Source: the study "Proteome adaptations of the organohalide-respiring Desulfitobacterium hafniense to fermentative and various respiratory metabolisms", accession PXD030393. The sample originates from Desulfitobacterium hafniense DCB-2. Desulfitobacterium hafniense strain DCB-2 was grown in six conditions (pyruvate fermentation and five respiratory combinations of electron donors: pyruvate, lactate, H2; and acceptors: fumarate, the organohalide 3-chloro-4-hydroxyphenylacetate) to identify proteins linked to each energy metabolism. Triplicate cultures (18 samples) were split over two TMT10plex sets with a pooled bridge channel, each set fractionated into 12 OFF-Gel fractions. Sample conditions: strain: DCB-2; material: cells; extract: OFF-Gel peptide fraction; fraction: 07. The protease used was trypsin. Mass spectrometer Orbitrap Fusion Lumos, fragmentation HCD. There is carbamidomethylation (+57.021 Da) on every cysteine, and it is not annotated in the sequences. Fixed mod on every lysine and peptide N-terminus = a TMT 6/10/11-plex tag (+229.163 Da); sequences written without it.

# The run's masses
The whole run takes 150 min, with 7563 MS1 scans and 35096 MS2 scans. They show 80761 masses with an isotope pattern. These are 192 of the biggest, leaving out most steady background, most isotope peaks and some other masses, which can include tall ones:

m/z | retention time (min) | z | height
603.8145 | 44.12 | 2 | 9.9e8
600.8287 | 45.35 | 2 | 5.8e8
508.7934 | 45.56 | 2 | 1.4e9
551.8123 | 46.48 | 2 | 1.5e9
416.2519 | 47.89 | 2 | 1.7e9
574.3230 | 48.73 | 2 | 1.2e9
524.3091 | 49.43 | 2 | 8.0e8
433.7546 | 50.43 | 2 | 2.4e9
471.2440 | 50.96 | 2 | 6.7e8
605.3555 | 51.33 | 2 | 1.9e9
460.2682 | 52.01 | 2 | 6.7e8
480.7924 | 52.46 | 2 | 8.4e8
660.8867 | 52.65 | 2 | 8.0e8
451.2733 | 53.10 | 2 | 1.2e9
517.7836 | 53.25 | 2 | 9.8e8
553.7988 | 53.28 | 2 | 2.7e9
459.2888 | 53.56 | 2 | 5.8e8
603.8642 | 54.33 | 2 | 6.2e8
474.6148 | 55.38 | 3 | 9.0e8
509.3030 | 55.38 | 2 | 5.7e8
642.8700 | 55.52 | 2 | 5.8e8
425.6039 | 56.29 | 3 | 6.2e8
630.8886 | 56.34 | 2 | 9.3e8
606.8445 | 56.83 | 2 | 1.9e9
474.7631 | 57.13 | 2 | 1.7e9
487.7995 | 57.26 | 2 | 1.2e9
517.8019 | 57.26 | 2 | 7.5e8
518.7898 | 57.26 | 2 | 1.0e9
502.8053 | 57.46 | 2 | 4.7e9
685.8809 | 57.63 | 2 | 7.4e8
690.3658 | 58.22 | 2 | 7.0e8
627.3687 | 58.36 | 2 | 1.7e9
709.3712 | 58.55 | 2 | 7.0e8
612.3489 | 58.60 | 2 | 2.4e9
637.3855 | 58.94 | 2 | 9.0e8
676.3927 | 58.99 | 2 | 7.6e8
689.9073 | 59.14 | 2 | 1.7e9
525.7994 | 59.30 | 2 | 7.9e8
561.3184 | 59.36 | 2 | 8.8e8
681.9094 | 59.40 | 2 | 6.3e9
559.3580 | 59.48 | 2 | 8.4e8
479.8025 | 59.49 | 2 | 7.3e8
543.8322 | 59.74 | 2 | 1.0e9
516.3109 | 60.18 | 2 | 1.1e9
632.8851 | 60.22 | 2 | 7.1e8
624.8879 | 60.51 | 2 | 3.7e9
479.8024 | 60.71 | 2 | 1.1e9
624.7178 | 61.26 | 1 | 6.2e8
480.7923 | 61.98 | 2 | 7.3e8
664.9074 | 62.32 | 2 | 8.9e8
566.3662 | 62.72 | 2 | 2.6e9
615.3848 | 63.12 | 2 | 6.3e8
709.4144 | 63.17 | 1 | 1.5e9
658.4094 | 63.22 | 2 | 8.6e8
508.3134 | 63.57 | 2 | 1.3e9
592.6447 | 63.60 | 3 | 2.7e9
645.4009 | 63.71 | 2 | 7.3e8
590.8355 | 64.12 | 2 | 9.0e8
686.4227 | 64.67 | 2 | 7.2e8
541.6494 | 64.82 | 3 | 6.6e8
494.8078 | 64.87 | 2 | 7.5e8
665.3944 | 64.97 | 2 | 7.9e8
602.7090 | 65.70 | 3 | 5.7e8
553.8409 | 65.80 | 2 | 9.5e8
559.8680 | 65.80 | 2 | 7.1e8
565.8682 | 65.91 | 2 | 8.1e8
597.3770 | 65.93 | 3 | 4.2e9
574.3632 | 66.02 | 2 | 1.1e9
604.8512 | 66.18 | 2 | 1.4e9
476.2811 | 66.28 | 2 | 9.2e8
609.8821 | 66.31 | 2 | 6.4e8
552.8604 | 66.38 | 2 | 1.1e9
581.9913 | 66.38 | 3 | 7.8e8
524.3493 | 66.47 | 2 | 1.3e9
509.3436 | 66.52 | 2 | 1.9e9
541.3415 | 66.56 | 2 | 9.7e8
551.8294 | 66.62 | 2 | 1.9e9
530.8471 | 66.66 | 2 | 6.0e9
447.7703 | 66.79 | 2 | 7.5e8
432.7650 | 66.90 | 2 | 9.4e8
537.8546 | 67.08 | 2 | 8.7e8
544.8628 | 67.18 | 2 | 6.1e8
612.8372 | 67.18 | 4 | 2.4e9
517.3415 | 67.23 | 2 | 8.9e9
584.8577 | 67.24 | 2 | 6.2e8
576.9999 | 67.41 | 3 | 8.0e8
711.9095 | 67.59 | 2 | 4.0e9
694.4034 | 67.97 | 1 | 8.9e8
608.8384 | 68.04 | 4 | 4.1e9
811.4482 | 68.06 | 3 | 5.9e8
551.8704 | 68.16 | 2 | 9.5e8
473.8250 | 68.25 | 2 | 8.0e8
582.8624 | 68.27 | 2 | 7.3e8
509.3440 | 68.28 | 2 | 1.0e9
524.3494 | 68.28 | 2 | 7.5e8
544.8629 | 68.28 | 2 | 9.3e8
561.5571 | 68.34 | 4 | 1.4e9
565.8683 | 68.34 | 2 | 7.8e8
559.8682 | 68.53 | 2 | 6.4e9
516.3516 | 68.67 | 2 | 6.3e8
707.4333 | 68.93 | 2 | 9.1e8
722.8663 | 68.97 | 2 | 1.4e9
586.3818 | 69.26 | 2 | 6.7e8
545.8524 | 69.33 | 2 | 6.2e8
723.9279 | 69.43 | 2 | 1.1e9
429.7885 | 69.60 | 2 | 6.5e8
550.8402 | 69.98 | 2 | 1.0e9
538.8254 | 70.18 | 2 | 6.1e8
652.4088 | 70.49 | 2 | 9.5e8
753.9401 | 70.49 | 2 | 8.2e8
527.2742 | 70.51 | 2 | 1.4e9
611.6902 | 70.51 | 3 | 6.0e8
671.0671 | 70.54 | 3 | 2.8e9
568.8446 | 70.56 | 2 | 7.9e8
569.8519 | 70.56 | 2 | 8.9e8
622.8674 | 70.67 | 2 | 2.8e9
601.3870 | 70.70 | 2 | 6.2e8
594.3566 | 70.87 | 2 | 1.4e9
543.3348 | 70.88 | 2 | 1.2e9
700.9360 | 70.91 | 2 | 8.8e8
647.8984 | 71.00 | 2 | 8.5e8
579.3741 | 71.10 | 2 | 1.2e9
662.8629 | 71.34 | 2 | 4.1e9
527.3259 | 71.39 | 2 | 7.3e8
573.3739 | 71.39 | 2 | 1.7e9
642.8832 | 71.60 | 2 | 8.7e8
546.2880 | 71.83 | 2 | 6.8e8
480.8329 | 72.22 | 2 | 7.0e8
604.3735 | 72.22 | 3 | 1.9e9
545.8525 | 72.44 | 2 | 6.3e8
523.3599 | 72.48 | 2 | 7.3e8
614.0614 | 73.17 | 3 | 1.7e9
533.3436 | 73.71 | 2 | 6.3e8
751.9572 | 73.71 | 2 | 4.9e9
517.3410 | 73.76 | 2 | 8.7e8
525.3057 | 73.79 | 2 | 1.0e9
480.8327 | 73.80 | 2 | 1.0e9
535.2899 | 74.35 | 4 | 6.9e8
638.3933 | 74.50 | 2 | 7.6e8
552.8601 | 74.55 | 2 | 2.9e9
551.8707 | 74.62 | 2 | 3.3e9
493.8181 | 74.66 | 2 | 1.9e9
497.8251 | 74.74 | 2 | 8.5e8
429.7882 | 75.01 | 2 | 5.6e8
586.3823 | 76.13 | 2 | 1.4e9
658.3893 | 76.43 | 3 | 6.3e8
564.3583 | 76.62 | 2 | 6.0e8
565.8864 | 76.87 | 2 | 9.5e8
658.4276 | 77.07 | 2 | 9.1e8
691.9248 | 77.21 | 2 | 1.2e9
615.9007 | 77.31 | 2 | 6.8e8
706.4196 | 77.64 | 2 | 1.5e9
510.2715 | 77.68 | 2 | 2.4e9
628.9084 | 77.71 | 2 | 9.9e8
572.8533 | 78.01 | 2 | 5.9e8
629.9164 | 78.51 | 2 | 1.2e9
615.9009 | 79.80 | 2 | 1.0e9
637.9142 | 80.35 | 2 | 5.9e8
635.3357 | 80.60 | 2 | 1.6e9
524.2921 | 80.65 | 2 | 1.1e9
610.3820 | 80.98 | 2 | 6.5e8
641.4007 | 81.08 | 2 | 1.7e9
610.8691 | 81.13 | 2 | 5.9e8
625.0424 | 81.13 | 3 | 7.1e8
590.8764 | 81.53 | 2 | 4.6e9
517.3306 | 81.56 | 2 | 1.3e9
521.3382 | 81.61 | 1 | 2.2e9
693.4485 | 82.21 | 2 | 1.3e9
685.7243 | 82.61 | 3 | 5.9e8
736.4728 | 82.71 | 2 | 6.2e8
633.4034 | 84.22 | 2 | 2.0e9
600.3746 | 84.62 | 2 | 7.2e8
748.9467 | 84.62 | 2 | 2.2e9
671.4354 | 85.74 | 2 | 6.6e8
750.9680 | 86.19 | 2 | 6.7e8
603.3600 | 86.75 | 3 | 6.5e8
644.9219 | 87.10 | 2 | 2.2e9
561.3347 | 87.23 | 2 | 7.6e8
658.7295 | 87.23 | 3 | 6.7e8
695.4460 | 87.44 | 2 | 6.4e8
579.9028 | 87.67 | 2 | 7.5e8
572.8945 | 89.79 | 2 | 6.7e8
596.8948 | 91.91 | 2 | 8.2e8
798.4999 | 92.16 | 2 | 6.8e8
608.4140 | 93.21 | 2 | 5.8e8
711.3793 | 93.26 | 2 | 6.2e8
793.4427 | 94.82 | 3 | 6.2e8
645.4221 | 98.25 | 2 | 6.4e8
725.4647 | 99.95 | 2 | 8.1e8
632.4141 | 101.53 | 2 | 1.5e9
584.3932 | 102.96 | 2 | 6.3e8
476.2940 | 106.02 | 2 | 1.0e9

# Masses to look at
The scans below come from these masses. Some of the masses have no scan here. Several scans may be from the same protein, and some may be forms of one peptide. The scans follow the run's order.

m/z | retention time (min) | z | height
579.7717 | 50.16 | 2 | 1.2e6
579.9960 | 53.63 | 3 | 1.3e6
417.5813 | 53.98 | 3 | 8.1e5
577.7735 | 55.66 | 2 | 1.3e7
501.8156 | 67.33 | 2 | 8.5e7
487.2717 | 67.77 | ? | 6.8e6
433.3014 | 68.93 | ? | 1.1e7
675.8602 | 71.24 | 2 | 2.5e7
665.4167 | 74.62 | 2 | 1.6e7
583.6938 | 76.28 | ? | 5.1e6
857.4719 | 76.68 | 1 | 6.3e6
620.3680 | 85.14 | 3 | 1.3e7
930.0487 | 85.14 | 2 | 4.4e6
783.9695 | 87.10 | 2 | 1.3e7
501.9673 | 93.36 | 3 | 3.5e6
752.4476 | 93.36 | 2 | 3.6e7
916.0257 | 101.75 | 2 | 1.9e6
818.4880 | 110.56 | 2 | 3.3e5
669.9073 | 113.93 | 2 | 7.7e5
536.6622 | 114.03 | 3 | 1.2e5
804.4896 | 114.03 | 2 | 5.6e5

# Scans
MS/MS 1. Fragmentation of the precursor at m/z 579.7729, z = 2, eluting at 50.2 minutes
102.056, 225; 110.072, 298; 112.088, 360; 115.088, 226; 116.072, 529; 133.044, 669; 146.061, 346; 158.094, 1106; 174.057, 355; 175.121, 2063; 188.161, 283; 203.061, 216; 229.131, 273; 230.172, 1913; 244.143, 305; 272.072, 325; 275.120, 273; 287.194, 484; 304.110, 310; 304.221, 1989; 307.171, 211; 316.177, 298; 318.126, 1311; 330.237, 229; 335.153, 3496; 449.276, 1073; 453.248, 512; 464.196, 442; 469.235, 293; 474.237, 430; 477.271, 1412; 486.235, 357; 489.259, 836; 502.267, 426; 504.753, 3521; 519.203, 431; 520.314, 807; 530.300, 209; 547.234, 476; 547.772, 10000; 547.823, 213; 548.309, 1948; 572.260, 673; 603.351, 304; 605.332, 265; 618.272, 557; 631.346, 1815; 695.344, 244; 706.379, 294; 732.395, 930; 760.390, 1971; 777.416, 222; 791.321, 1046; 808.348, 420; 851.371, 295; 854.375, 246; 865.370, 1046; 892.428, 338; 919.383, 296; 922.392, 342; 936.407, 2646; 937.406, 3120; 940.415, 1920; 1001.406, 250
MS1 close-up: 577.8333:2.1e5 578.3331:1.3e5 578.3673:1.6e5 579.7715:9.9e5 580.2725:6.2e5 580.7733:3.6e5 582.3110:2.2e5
Fragment matches: 175.121 y1; 335.153 y2; 464.196 y3; 287.194 b1; 477.271 b2; 548.309 b3; 695.344 b4; 158.094 y1-NH3; 318.126 y2-NH3; 547.234 y4-CH4SO; 618.272 y5-CH4SO; 808.348 y6-CH4SO; 530.300 b3-H2O; 631.346 b4-CH4SO; 760.390 b5-CH4SO; 449.276 a2; 520.314 a3; 547.772 p-CH4SO++; 102.056 Imm-E; 112.088 Imm-R-NH3; 133.044 Imm-C(cam); 230.172 whole tag
Putative peptide: GW[+3.9949]AM[+15.9949]ECR
Certainty: probable

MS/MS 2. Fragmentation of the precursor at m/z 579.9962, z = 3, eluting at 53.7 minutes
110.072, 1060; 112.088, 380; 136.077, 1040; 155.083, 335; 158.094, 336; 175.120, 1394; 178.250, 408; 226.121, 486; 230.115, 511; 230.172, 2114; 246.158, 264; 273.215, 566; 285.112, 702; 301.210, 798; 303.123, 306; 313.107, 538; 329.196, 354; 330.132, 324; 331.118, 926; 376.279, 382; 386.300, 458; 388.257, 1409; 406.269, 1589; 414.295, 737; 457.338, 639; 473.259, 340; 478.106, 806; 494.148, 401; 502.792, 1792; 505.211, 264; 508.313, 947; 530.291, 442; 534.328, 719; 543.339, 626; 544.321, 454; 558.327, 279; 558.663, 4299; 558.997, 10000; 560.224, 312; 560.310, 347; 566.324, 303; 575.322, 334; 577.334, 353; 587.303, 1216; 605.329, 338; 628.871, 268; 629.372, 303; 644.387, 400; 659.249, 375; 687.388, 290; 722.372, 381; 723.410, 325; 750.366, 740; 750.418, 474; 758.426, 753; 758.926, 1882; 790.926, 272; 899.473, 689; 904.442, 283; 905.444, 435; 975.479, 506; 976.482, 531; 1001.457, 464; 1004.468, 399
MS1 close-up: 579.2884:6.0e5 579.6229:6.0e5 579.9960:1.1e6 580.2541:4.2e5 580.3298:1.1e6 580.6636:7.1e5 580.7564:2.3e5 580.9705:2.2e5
Fragment matches: 175.120 y1; 246.158 y2; 388.257 y5++; 301.210 b1; 414.295 b2; 543.339 b3; 644.387 b4; 158.094 y1-NH3; 329.196 y3-H2O; 899.473 b7-CH4SO; 687.388 b9-H2O++; 273.215 a1; 386.300 a2; 558.663 p-CH4SO+++; 112.088 Imm-R-NH3; 230.172 whole tag
Putative peptide: AIETM[+15.9949]GDKATAR
Certainty: probable

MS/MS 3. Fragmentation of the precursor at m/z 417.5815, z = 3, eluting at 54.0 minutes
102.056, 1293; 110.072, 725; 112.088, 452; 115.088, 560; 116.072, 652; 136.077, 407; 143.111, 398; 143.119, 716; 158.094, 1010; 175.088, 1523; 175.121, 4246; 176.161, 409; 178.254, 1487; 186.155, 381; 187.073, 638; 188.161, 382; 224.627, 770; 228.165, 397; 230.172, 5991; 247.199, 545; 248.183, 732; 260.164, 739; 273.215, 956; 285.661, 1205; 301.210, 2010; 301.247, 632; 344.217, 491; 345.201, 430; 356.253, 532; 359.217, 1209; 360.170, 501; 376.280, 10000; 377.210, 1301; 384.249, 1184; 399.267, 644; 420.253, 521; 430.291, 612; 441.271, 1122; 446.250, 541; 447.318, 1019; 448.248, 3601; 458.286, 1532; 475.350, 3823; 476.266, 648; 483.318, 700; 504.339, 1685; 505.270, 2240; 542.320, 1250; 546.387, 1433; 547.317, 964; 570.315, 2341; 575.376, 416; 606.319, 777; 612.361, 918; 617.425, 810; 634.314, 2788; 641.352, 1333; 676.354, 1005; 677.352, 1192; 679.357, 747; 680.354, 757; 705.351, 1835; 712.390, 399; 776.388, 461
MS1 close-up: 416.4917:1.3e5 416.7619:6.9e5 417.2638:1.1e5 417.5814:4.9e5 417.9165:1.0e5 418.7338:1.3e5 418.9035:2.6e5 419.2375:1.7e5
Fragment matches: 376.280 y1; 475.350 y2; 546.387 y3; 617.425 y4; 301.210 b1; 448.248 b2; 505.270 b3; 634.314 b4; 705.351 b5; 776.388 b6; 384.249 b2-CH4SO; 441.271 b3-CH4SO; 570.315 b4-CH4SO; 641.352 b5-CH4SO; 712.390 b6-CH4SO; 273.215 a1; 420.253 a2; 606.319 a4; 677.352 a5; 102.056 Imm-E; 230.172 whole tag
Putative peptide: AM[+15.9949]GEAAVK
Certainty: secure

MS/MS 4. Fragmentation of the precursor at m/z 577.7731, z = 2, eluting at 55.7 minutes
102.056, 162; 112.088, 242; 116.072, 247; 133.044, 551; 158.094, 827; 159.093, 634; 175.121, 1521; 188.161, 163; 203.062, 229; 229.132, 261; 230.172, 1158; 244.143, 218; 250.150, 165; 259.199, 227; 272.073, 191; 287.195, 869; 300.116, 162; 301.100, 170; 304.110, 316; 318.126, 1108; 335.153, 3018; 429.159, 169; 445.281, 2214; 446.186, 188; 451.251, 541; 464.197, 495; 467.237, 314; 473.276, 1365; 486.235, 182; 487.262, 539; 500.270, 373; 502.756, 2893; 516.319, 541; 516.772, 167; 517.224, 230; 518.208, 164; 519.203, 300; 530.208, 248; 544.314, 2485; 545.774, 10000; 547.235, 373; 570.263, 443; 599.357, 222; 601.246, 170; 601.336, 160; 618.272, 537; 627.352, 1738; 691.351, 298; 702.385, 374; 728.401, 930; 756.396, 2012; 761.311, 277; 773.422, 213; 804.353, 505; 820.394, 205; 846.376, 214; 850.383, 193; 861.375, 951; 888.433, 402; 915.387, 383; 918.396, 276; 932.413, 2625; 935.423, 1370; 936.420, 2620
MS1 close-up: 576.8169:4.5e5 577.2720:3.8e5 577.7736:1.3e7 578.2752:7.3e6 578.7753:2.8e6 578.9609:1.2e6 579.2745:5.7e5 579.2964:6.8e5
Against scan 1, the neutral mass is about 4.00 Da lighter. Recurring here: that scan's b1, y1, y2 and y3. Moved by the same mass: that scan's b2 to 473.276, b3 to 544.314, b4 to 691.351.
Fragment matches: 175.121 y1; 335.153 y2; 464.197 y3; 287.195 b1; 473.276 b2; 544.314 b3; 691.351 b4; 820.394 b5; 158.094 y1-NH3; 318.126 y2-NH3; 446.186 y3-H2O; 547.235 y4-CH4SO; 618.272 y5-CH4SO; 804.353 y6-CH4SO; 627.352 b4-CH4SO; 756.396 b5-CH4SO; 259.199 a1; 445.281 a2; 516.319 a3; 545.774 p-CH4SO++; 102.056 Imm-E; 112.088 Imm-R-NH3; 133.044 Imm-C(cam); 159.093 Imm-W; 230.172 whole tag
Putative peptide: GWAM[+15.9949]ECR
Certainty: secure

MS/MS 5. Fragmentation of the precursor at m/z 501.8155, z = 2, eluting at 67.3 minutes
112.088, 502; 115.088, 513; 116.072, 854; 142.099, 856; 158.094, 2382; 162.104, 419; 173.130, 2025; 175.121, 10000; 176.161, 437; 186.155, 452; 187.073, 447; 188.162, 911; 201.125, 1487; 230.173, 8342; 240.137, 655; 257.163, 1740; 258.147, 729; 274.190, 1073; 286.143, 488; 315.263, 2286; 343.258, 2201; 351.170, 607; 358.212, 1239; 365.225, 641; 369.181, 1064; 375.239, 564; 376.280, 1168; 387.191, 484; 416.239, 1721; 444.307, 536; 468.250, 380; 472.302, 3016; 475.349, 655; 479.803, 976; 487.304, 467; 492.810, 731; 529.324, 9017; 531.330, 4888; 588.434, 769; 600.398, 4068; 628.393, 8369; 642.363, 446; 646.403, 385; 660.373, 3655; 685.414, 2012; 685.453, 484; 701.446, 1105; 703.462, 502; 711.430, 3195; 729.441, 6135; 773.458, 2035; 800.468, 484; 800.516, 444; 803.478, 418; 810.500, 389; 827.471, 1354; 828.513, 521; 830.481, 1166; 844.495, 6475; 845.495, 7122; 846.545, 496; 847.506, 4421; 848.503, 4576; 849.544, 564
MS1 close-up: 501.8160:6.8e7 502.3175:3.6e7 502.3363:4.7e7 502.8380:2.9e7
Fragment matches: 175.121 y1; 274.190 y2; 375.239 y3; 531.330 y5; 660.373 y6; 343.258 b1; 472.302 b2; 529.324 b3; 628.393 b4; 729.441 b5; 828.513 b6; 158.094 y1-NH3; 257.163 y2-NH3; 358.212 y3-NH3; 642.363 y6-H2O; 711.430 b5-H2O; 810.500 b6-H2O; 315.263 a1; 444.307 a2; 600.398 a4; 701.446 a5; 800.516 a6; 492.810 p-H2O++; 173.130 int(VT-CO); 187.073 int(EG); 201.125 int(VT); 240.137 int(GVT-H2O); 258.147 int(GVT); 286.143 int(EGV); 387.191 int(EGVT); 112.088 Imm-R-NH3; 230.173 whole tag
Putative peptide: IEGVTVR
Certainty: secure

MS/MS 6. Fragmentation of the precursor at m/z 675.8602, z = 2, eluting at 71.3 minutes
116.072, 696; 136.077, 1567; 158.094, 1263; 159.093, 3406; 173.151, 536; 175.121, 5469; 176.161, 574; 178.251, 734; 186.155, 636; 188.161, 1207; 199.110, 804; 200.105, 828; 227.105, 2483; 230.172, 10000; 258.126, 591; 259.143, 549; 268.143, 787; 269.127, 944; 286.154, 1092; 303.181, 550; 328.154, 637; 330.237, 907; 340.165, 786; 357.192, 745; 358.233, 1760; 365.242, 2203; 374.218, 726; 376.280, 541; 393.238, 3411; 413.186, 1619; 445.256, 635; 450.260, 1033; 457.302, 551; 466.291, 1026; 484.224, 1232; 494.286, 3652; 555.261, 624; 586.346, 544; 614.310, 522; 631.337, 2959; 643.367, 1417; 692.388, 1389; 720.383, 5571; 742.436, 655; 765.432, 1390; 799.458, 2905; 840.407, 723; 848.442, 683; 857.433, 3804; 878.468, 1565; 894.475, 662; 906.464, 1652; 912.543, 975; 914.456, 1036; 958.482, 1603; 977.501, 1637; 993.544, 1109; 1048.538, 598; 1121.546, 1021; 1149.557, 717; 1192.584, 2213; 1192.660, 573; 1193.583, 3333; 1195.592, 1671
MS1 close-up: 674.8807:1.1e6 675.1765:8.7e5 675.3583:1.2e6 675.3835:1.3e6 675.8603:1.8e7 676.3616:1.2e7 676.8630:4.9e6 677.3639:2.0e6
Fragment matches: 175.121 y1; 303.181 y2; 374.218 y3; 445.256 y4; 631.337 y5; 857.433 y7; 958.482 y8; 393.238 b1; 494.286 b2; 720.383 b4; 906.464 b5; 977.501 b6; 1048.538 b7; 158.094 y1-NH3; 286.154 y2-NH3; 357.192 y3-NH3; 614.310 y5-NH3; 840.407 y7-NH3; 365.242 a1; 466.291 a2; 692.388 a4; 878.468 a5; 199.110 int(TP); 200.105 int(AQ); 227.105 int(PE); 258.126 int(WA); 328.154 int(TPE); 413.186 int(PEW); 484.224 int(PEWA); 555.261 int(PEWAA); 136.077 Imm-Y; 159.093 Imm-W; 230.172 whole tag
Putative peptide: YTPEWAAQR
Certainty: secure
Looks chimeric with: QVEGVGLYTR, charge 2, m/z 675.89; its peaks: 457.302 b2; 586.346 b3; 643.367 b4; 742.436 b5; 765.432 y7; 799.458 b6; 894.475 y8; 912.543 b7; 993.544 y9

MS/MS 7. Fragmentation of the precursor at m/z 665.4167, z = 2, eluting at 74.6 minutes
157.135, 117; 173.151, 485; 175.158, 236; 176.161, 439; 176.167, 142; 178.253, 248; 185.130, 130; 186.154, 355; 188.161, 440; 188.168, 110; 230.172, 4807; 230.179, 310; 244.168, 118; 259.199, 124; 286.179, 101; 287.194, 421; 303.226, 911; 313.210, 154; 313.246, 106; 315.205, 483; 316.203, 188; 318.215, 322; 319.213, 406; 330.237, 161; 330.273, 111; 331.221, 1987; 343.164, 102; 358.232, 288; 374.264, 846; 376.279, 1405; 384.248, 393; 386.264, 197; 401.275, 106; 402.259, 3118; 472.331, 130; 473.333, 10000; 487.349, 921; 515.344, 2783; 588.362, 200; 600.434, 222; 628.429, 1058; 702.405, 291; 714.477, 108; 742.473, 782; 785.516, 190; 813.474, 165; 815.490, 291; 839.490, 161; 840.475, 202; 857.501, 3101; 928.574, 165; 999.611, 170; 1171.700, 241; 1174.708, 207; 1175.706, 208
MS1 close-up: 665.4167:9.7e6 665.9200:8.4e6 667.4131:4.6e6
Fragment matches: 376.279 y1; 473.333 y2; 588.362 y3; 702.405 y4; 815.490 y5; 928.574 y6; 999.611 y7; 331.221 b1; 402.259 b2; 515.344 b3; 628.429 b4; 742.473 b5; 857.501 b6; 384.248 b2-H2O; 839.490 b6-H2O; 840.475 b6-NH3; 303.226 a1; 374.264 a2; 487.349 a3; 600.434 a4; 714.477 a5; 157.135 int(AL-CO); 185.130 int(AL); 343.164 int(LND); 230.172 whole tag
Putative peptide: TALLNDPK
Certainty: secure

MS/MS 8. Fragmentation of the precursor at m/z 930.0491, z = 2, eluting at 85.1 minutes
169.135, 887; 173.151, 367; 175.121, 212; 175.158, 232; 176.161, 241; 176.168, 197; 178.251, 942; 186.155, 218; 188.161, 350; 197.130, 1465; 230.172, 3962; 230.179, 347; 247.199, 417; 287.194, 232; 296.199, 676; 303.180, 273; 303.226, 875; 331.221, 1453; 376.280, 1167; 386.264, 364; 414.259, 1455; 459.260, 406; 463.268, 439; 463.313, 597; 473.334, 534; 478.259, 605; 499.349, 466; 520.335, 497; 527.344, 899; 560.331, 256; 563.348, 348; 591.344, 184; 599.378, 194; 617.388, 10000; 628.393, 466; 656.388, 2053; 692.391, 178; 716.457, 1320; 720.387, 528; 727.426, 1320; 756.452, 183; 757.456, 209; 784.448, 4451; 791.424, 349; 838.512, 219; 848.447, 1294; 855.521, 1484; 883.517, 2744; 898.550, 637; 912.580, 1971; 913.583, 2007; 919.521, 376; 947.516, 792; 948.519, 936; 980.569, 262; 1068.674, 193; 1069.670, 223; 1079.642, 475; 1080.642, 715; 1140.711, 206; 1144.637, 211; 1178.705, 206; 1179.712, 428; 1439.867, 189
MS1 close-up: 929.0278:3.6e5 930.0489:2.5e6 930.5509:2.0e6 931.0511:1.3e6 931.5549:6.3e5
Fragment matches: 376.280 y1; 463.313 y2; 520.335 y3; 617.388 y4; 716.457 y5; 912.580 y7; 1068.674 y9; 331.221 b1; 478.259 b2; 591.344 b3; 720.387 b4; 791.424 b5; 848.447 b6; 947.516 b7; 599.378 y4-H2O; 414.259 b2-CH4SO; 527.344 b3-CH4SO; 656.388 b4-CH4SO; 727.426 b5-CH4SO; 784.448 b6-CH4SO; 883.517 b7-CH4SO; 980.569 b8-CH4SO; 1079.642 b9-CH4SO; 1178.705 b10-CH4SO; 303.226 a1; 563.348 a3; 692.391 a4; 919.521 a7; 296.199 int(VPV); 230.172 whole tag; 913.583 y7 iso1; 948.519 b7 iso1; 1069.670 y9 iso1
Putative peptide: TM[+15.9949]IEAGVPVVPGSK
Certainty: secure

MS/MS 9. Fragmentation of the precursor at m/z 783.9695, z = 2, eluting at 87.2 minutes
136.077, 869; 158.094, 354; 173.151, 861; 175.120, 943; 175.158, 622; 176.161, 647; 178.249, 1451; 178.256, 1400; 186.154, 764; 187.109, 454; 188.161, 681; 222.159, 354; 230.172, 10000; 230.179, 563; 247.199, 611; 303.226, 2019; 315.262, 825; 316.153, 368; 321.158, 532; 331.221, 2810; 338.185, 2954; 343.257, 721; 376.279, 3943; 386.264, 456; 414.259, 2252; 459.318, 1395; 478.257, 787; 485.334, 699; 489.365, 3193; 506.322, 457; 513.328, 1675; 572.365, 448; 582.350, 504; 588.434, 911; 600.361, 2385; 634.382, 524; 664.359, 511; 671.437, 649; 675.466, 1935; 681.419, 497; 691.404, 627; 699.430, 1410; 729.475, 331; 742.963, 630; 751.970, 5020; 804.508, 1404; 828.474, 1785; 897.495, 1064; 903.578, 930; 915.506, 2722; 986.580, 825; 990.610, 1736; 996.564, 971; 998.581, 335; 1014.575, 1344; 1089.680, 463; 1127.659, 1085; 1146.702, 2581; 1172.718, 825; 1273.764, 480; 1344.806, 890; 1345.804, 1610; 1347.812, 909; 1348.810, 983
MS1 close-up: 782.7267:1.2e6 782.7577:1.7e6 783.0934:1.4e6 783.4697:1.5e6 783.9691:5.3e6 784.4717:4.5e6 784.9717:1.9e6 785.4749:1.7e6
Fragment matches: 376.279 y1; 489.365 y2; 588.434 y3; 675.466 y4; 804.508 y5; 903.578 y6; 990.610 y7; 1089.680 y8; 331.221 b1; 478.257 b2; 664.359 b4; 1172.718 y9-CH4SO; 414.259 b2-CH4SO; 513.328 b3-CH4SO; 600.361 b4-CH4SO; 699.430 b5-CH4SO; 828.474 b6-CH4SO; 915.506 b7-CH4SO; 1014.575 b8-CH4SO; 1127.659 b9-CH4SO; 303.226 a1; 751.970 p-CH4SO++; 316.153 int(SVE); 230.172 whole tag
Putative peptide: TM[+15.9949]VSVESVLK
Certainty: secure

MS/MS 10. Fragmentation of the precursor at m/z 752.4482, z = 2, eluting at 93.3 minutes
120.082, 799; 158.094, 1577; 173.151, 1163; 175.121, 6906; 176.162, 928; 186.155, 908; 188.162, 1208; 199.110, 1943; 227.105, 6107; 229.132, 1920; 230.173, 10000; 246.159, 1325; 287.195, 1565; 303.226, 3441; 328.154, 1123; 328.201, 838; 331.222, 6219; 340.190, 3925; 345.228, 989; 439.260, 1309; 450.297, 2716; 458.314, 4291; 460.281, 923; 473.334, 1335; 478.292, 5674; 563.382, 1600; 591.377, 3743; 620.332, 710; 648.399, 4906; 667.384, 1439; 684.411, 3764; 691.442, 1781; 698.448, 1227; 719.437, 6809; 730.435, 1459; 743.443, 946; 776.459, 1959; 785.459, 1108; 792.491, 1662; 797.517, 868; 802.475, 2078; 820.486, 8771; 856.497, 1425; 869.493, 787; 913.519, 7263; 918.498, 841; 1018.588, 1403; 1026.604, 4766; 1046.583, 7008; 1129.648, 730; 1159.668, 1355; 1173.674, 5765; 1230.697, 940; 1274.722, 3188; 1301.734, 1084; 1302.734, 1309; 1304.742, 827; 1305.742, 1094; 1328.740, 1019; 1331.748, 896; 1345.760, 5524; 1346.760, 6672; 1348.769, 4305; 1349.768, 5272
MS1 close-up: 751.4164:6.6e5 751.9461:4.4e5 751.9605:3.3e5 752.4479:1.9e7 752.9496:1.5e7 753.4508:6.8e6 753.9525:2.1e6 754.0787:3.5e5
Fragment matches: 175.121 y1; 246.159 y2; 345.228 y3; 458.314 y4; 684.411 y6; 785.459 y7; 856.497 y8; 913.519 y9; 1026.604 y10; 1173.674 y11; 331.222 b1; 478.292 b2; 591.377 b3; 648.399 b4; 719.437 b5; 820.486 b6; 1046.583 b8; 1159.668 b9; 158.094 y1-NH3; 229.132 y2-NH3; 328.201 y3-NH3; 667.384 y6-NH3; 460.281 b2-H2O; 802.475 b6-H2O; 303.226 a1; 450.297 a2; 563.382 a3; 691.442 a5; 792.491 a6; 1018.588 a8; 743.443 p-H2O++; 199.110 int(TP); 227.105 int(PE); 328.154 int(TPE); 340.190 int(PEI); 439.260 int(PEIV); 120.082 Imm-F; 230.173 whole tag
Putative peptide: TFLGATPEIVAR
Certainty: secure

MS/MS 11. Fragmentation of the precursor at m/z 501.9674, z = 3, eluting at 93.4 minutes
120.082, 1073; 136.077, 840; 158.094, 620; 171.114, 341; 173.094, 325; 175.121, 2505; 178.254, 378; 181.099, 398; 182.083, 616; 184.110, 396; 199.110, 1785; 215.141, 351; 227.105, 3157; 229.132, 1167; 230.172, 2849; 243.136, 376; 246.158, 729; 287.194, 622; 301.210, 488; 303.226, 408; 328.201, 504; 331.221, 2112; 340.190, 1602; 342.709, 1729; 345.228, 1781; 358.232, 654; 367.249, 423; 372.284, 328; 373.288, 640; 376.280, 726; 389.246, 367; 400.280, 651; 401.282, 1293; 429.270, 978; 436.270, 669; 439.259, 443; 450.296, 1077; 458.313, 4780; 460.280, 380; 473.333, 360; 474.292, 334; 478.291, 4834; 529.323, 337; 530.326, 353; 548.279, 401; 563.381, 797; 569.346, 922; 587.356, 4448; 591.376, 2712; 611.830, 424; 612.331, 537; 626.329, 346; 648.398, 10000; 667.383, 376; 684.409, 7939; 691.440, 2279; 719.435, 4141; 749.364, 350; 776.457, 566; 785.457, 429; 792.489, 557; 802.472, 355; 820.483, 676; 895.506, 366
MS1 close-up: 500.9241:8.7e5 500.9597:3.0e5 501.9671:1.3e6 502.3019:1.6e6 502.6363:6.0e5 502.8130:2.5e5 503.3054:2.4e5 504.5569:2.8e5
The same neutral mass as scan 10, at another charge and at about the same time. The peaks in common include that scan's b5, b6, y1, y2, y3, y4, y6 and y7.
Fragment matches: 175.121 y1; 246.158 y2; 345.228 y3; 458.313 y4; 587.356 y5; 684.409 y6; 342.709 y6++; 785.457 y7; 331.221 b1; 478.291 b2; 591.376 b3; 648.398 b4; 719.435 b5; 820.483 b6; 158.094 y1-NH3; 229.132 y2-NH3; 328.201 y3-NH3; 569.346 y5-H2O; 667.383 y6-NH3; 895.506 y9-H2O; 460.280 b2-H2O; 802.472 b6-H2O; 303.226 a1; 450.296 a2; 563.381 a3; 691.440 a5; 792.489 a6; 171.114 int(LG); 173.094 int(AT); 181.099 int(TP-H2O); 199.110 int(TP); 215.141 int(EI-CO); 227.105 int(PE); 243.136 int(EI); 340.190 int(PEI); 439.259 int(PEIV); 120.082 Imm-F; 230.172 whole tag
Putative peptide: TFLGATPEIVAR
Certainty: secure

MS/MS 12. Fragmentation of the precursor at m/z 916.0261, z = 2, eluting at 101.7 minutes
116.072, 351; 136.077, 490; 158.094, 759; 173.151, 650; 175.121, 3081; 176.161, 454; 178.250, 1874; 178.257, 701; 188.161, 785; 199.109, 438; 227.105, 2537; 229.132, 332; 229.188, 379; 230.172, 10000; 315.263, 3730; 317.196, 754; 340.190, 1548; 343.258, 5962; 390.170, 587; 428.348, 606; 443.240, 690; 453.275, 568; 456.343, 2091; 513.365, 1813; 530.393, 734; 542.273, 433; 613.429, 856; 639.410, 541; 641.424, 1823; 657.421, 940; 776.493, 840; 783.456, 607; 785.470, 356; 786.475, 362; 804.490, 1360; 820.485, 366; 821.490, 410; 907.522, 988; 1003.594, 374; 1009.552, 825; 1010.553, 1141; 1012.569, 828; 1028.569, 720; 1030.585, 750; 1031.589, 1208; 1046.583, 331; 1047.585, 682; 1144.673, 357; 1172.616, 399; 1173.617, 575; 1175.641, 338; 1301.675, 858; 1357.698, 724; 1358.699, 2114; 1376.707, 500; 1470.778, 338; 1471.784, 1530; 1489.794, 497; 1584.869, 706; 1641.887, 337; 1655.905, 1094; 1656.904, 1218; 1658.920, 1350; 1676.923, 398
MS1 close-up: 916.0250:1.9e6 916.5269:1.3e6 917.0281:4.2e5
Fragment matches: no assignments
Putative peptide: unassigned

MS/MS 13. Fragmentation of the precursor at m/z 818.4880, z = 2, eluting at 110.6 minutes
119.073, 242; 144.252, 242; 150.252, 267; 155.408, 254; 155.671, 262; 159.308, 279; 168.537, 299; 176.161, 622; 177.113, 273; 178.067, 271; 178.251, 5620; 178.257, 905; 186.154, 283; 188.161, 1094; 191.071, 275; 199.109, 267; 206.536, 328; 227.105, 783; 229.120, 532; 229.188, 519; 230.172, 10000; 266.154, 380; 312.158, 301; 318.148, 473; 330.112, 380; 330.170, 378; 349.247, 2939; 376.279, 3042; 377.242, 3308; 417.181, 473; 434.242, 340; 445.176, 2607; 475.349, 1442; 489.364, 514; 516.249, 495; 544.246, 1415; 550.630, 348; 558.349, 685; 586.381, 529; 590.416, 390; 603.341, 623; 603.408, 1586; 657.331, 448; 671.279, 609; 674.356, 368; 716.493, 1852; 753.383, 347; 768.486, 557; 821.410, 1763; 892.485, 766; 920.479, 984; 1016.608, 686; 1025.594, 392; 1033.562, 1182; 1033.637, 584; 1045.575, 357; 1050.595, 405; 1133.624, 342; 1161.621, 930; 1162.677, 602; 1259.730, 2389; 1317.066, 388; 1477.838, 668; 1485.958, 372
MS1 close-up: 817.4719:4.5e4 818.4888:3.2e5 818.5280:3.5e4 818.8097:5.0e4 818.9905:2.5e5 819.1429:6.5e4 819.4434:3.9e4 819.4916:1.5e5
Fragment matches: 376.279 y1; 475.349 y2; 603.408 y3; 716.493 y4; 1033.637 y6; 1162.677 y7; 1259.730 y8; 377.242 b1; 603.341 b3; 821.410 b4; 920.479 b5; 1033.562 b6; 1161.621 b7; 586.381 y3-NH3; 1016.608 y6-NH3; 349.247 a1; 892.485 a5; 1133.624 a7; 445.176 int(PEW[+31.9898]); 544.246 int(PEW[+31.9898]V); 657.331 int(PEW[+31.9898]VL); 230.172 whole tag
Putative peptide: FPEW[+31.9898]VLQVK
Certainty: probable

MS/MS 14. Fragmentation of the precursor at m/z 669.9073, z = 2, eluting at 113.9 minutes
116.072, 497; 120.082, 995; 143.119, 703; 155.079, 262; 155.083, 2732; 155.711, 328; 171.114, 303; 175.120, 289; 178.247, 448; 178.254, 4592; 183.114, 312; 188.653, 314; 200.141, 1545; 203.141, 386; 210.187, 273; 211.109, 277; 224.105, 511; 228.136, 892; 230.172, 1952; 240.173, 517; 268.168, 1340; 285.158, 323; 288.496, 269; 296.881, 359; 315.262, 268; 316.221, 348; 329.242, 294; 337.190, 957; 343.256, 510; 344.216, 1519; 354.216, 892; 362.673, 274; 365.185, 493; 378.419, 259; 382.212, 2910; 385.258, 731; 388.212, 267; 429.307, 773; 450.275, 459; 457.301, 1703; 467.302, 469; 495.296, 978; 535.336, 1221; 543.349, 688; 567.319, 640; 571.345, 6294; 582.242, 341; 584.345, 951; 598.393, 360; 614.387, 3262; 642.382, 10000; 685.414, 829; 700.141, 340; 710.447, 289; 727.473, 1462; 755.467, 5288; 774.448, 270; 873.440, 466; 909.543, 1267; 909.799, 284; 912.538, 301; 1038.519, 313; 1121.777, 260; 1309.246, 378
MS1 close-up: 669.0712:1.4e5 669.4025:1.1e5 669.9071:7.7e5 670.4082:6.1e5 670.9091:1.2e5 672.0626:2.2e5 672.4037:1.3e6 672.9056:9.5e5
Fragment matches: 203.141 y2; 584.345 y6; 344.216 b1; 457.301 b2; 571.345 b3; 642.382 b4; 755.467 b5; 909.543 b7; 567.319 y6-NH3; 316.221 a1; 429.307 a2; 543.349 a3; 614.387 a4; 727.473 a5; 143.119 int(GL-CO); 155.083 int(PG); 171.114 int(GL); 200.141 int(LN-CO); 228.136 int(LN); 268.168 int(IPG); 285.158 int(GLN); 382.212 int(PGLN); 495.296 int(PGLNL); 230.172 whole tag
Putative peptide: NLNAIPGLNLA
Certainty: secure

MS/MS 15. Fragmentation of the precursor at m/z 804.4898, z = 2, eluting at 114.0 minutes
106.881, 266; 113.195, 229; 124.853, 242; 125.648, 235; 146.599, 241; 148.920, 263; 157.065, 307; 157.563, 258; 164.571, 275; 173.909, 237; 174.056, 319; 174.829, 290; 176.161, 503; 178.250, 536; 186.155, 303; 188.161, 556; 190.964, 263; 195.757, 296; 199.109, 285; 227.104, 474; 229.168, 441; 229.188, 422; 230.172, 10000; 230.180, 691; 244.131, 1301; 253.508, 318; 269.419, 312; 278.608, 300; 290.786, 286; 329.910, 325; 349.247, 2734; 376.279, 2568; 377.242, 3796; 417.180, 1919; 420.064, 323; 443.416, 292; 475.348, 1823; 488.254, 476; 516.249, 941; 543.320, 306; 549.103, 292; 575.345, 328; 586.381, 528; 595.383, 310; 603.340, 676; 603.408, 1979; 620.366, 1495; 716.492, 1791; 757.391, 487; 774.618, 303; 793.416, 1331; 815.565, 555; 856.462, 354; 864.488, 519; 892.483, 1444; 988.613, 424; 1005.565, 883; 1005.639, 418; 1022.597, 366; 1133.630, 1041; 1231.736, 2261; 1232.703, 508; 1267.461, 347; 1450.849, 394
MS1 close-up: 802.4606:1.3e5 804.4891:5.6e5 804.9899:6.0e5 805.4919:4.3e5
Against scan 13, the neutral mass is about 28.00 Da lighter. Shared peaks include scan 13's b1, b3, y1, y2, y3 and y4. Moved by the same mass: that scan's b4 to 793.416, b5 to 892.483, b6 to 1005.565, b7 to 1133.630, y6 to 1005.639.
Fragment matches: 376.279 y1; 475.348 y2; 603.408 y3; 716.492 y4; 815.565 y5; 1005.639 y6; 1231.736 y8; 377.242 b1; 603.340 b3; 793.416 b4; 892.483 b5; 1005.565 b6; 1133.630 b7; 1232.703 b8; 586.381 y3-NH3; 988.613 y6-NH3; 349.247 a1; 575.345 a3; 864.488 a5; 199.109 int(PE-CO); 227.104 int(PE); 417.180 int(PEW[+3.9949]); 516.249 int(PEW[+3.9949]V); 757.391 int(PEW[+3.9949]VLQ); 230.172 whole tag
Putative peptide: FPEW[+3.9949]VLQVK
Certainty: probable

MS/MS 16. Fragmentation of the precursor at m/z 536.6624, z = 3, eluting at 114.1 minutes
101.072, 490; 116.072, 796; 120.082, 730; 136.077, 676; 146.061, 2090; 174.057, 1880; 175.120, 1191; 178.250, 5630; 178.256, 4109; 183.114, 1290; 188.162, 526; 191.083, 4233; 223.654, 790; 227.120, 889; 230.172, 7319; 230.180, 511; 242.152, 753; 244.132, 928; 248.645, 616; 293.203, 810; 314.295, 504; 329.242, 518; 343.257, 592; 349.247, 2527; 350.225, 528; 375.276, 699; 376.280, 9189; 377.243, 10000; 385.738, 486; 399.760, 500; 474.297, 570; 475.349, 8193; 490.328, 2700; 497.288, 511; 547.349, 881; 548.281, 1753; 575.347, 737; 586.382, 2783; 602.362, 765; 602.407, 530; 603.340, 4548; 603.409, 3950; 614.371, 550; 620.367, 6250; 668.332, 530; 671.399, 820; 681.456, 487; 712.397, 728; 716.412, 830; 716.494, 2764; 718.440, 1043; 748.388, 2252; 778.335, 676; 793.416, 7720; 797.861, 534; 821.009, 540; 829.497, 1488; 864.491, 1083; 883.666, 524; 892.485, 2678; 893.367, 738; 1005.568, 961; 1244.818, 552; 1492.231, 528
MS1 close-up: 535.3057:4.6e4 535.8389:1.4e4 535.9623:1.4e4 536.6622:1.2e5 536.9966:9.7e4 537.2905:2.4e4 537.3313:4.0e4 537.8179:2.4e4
Same neutral mass as scan 15, at another charge and at about the same time. The peaks in common include scan 15's b3, b4, b5, b6, y1, y2, y3 and y4.
Fragment matches: 376.280 y1; 475.349 y2; 603.409 y3; 716.494 y4; 377.243 b1; 474.297 b2; 603.340 b3; 793.416 b4; 892.485 b5; 1005.568 b6; 586.382 y3-NH3; 349.247 a1; 575.347 a3; 864.491 a5; 242.152 int(LQ); 101.072 Imm-Q; 120.082 Imm-F; 230.172 whole tag
Putative peptide: FPEW[+3.9949]VLQVK
Certainty: probable

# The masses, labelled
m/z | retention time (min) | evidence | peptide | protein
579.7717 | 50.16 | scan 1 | GW[+3.9949]AM[+15.9949]ECR | Biotin carboxylase (B8FQ64)
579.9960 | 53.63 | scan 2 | AIETM[+15.9949]GDKATAR | Biotin carboxylase (B8FQ64)
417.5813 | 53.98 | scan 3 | AM[+15.9949]GEAAVK | Biotin carboxylase (B8FQ64)
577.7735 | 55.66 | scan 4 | GWAM[+15.9949]ECR | Biotin carboxylase (B8FQ64)
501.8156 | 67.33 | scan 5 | IEGVTVR | 2-alkenal reductase (B8G0H3)
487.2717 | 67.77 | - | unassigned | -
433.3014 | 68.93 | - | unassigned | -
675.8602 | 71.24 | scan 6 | YTPEWAAQR | 2-alkenal reductase (B8G0H3)
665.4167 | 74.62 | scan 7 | TALLNDPK | isochorismate synthase (B8FTY7)
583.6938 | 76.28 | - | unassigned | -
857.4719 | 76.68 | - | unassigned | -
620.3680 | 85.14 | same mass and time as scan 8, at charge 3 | TM[+15.9949]IEAGVPVVPGSK | Biotin carboxylase (B8FQ64)
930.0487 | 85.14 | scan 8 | TM[+15.9949]IEAGVPVVPGSK | Biotin carboxylase (B8FQ64)
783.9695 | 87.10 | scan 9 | TM[+15.9949]VSVESVLK | isochorismate synthase (B8FTY7)
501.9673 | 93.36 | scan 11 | TFLGATPEIVAR | isochorismate synthase (B8FTY7)
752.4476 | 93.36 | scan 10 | TFLGATPEIVAR | isochorismate synthase (B8FTY7)
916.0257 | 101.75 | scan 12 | unassigned | -
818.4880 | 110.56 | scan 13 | FPEW[+31.9898]VLQVK | prmA
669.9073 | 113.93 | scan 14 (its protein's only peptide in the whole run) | NLNAIPGLNLA | tsaD (rests on one peptide)
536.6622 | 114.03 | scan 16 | FPEW[+3.9949]VLQVK | prmA
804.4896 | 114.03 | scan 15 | FPEW[+3.9949]VLQVK | prmA

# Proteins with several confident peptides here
- Scans 1, 2, 3, 4 and 8: 4 peptides of Biotin carboxylase (Dhaf_3507, B8FQ64). These scans cover residues 109-120, 122-135, 254-261 and 332-338 of its 448 residues.
- Scans 5 and 6: 2 peptides of 2-alkenal reductase (Dhaf_4915, B8G0H3). These scans cover residues 299-307 and 338-344 of its 385 residues.
- Scans 7, 9, 10 and 11: 3 peptides of isochorismate synthase (Dhaf_0469, B8FTY7). These scans cover residues 161-170, 190-201 and 229-236 of its 386 residues.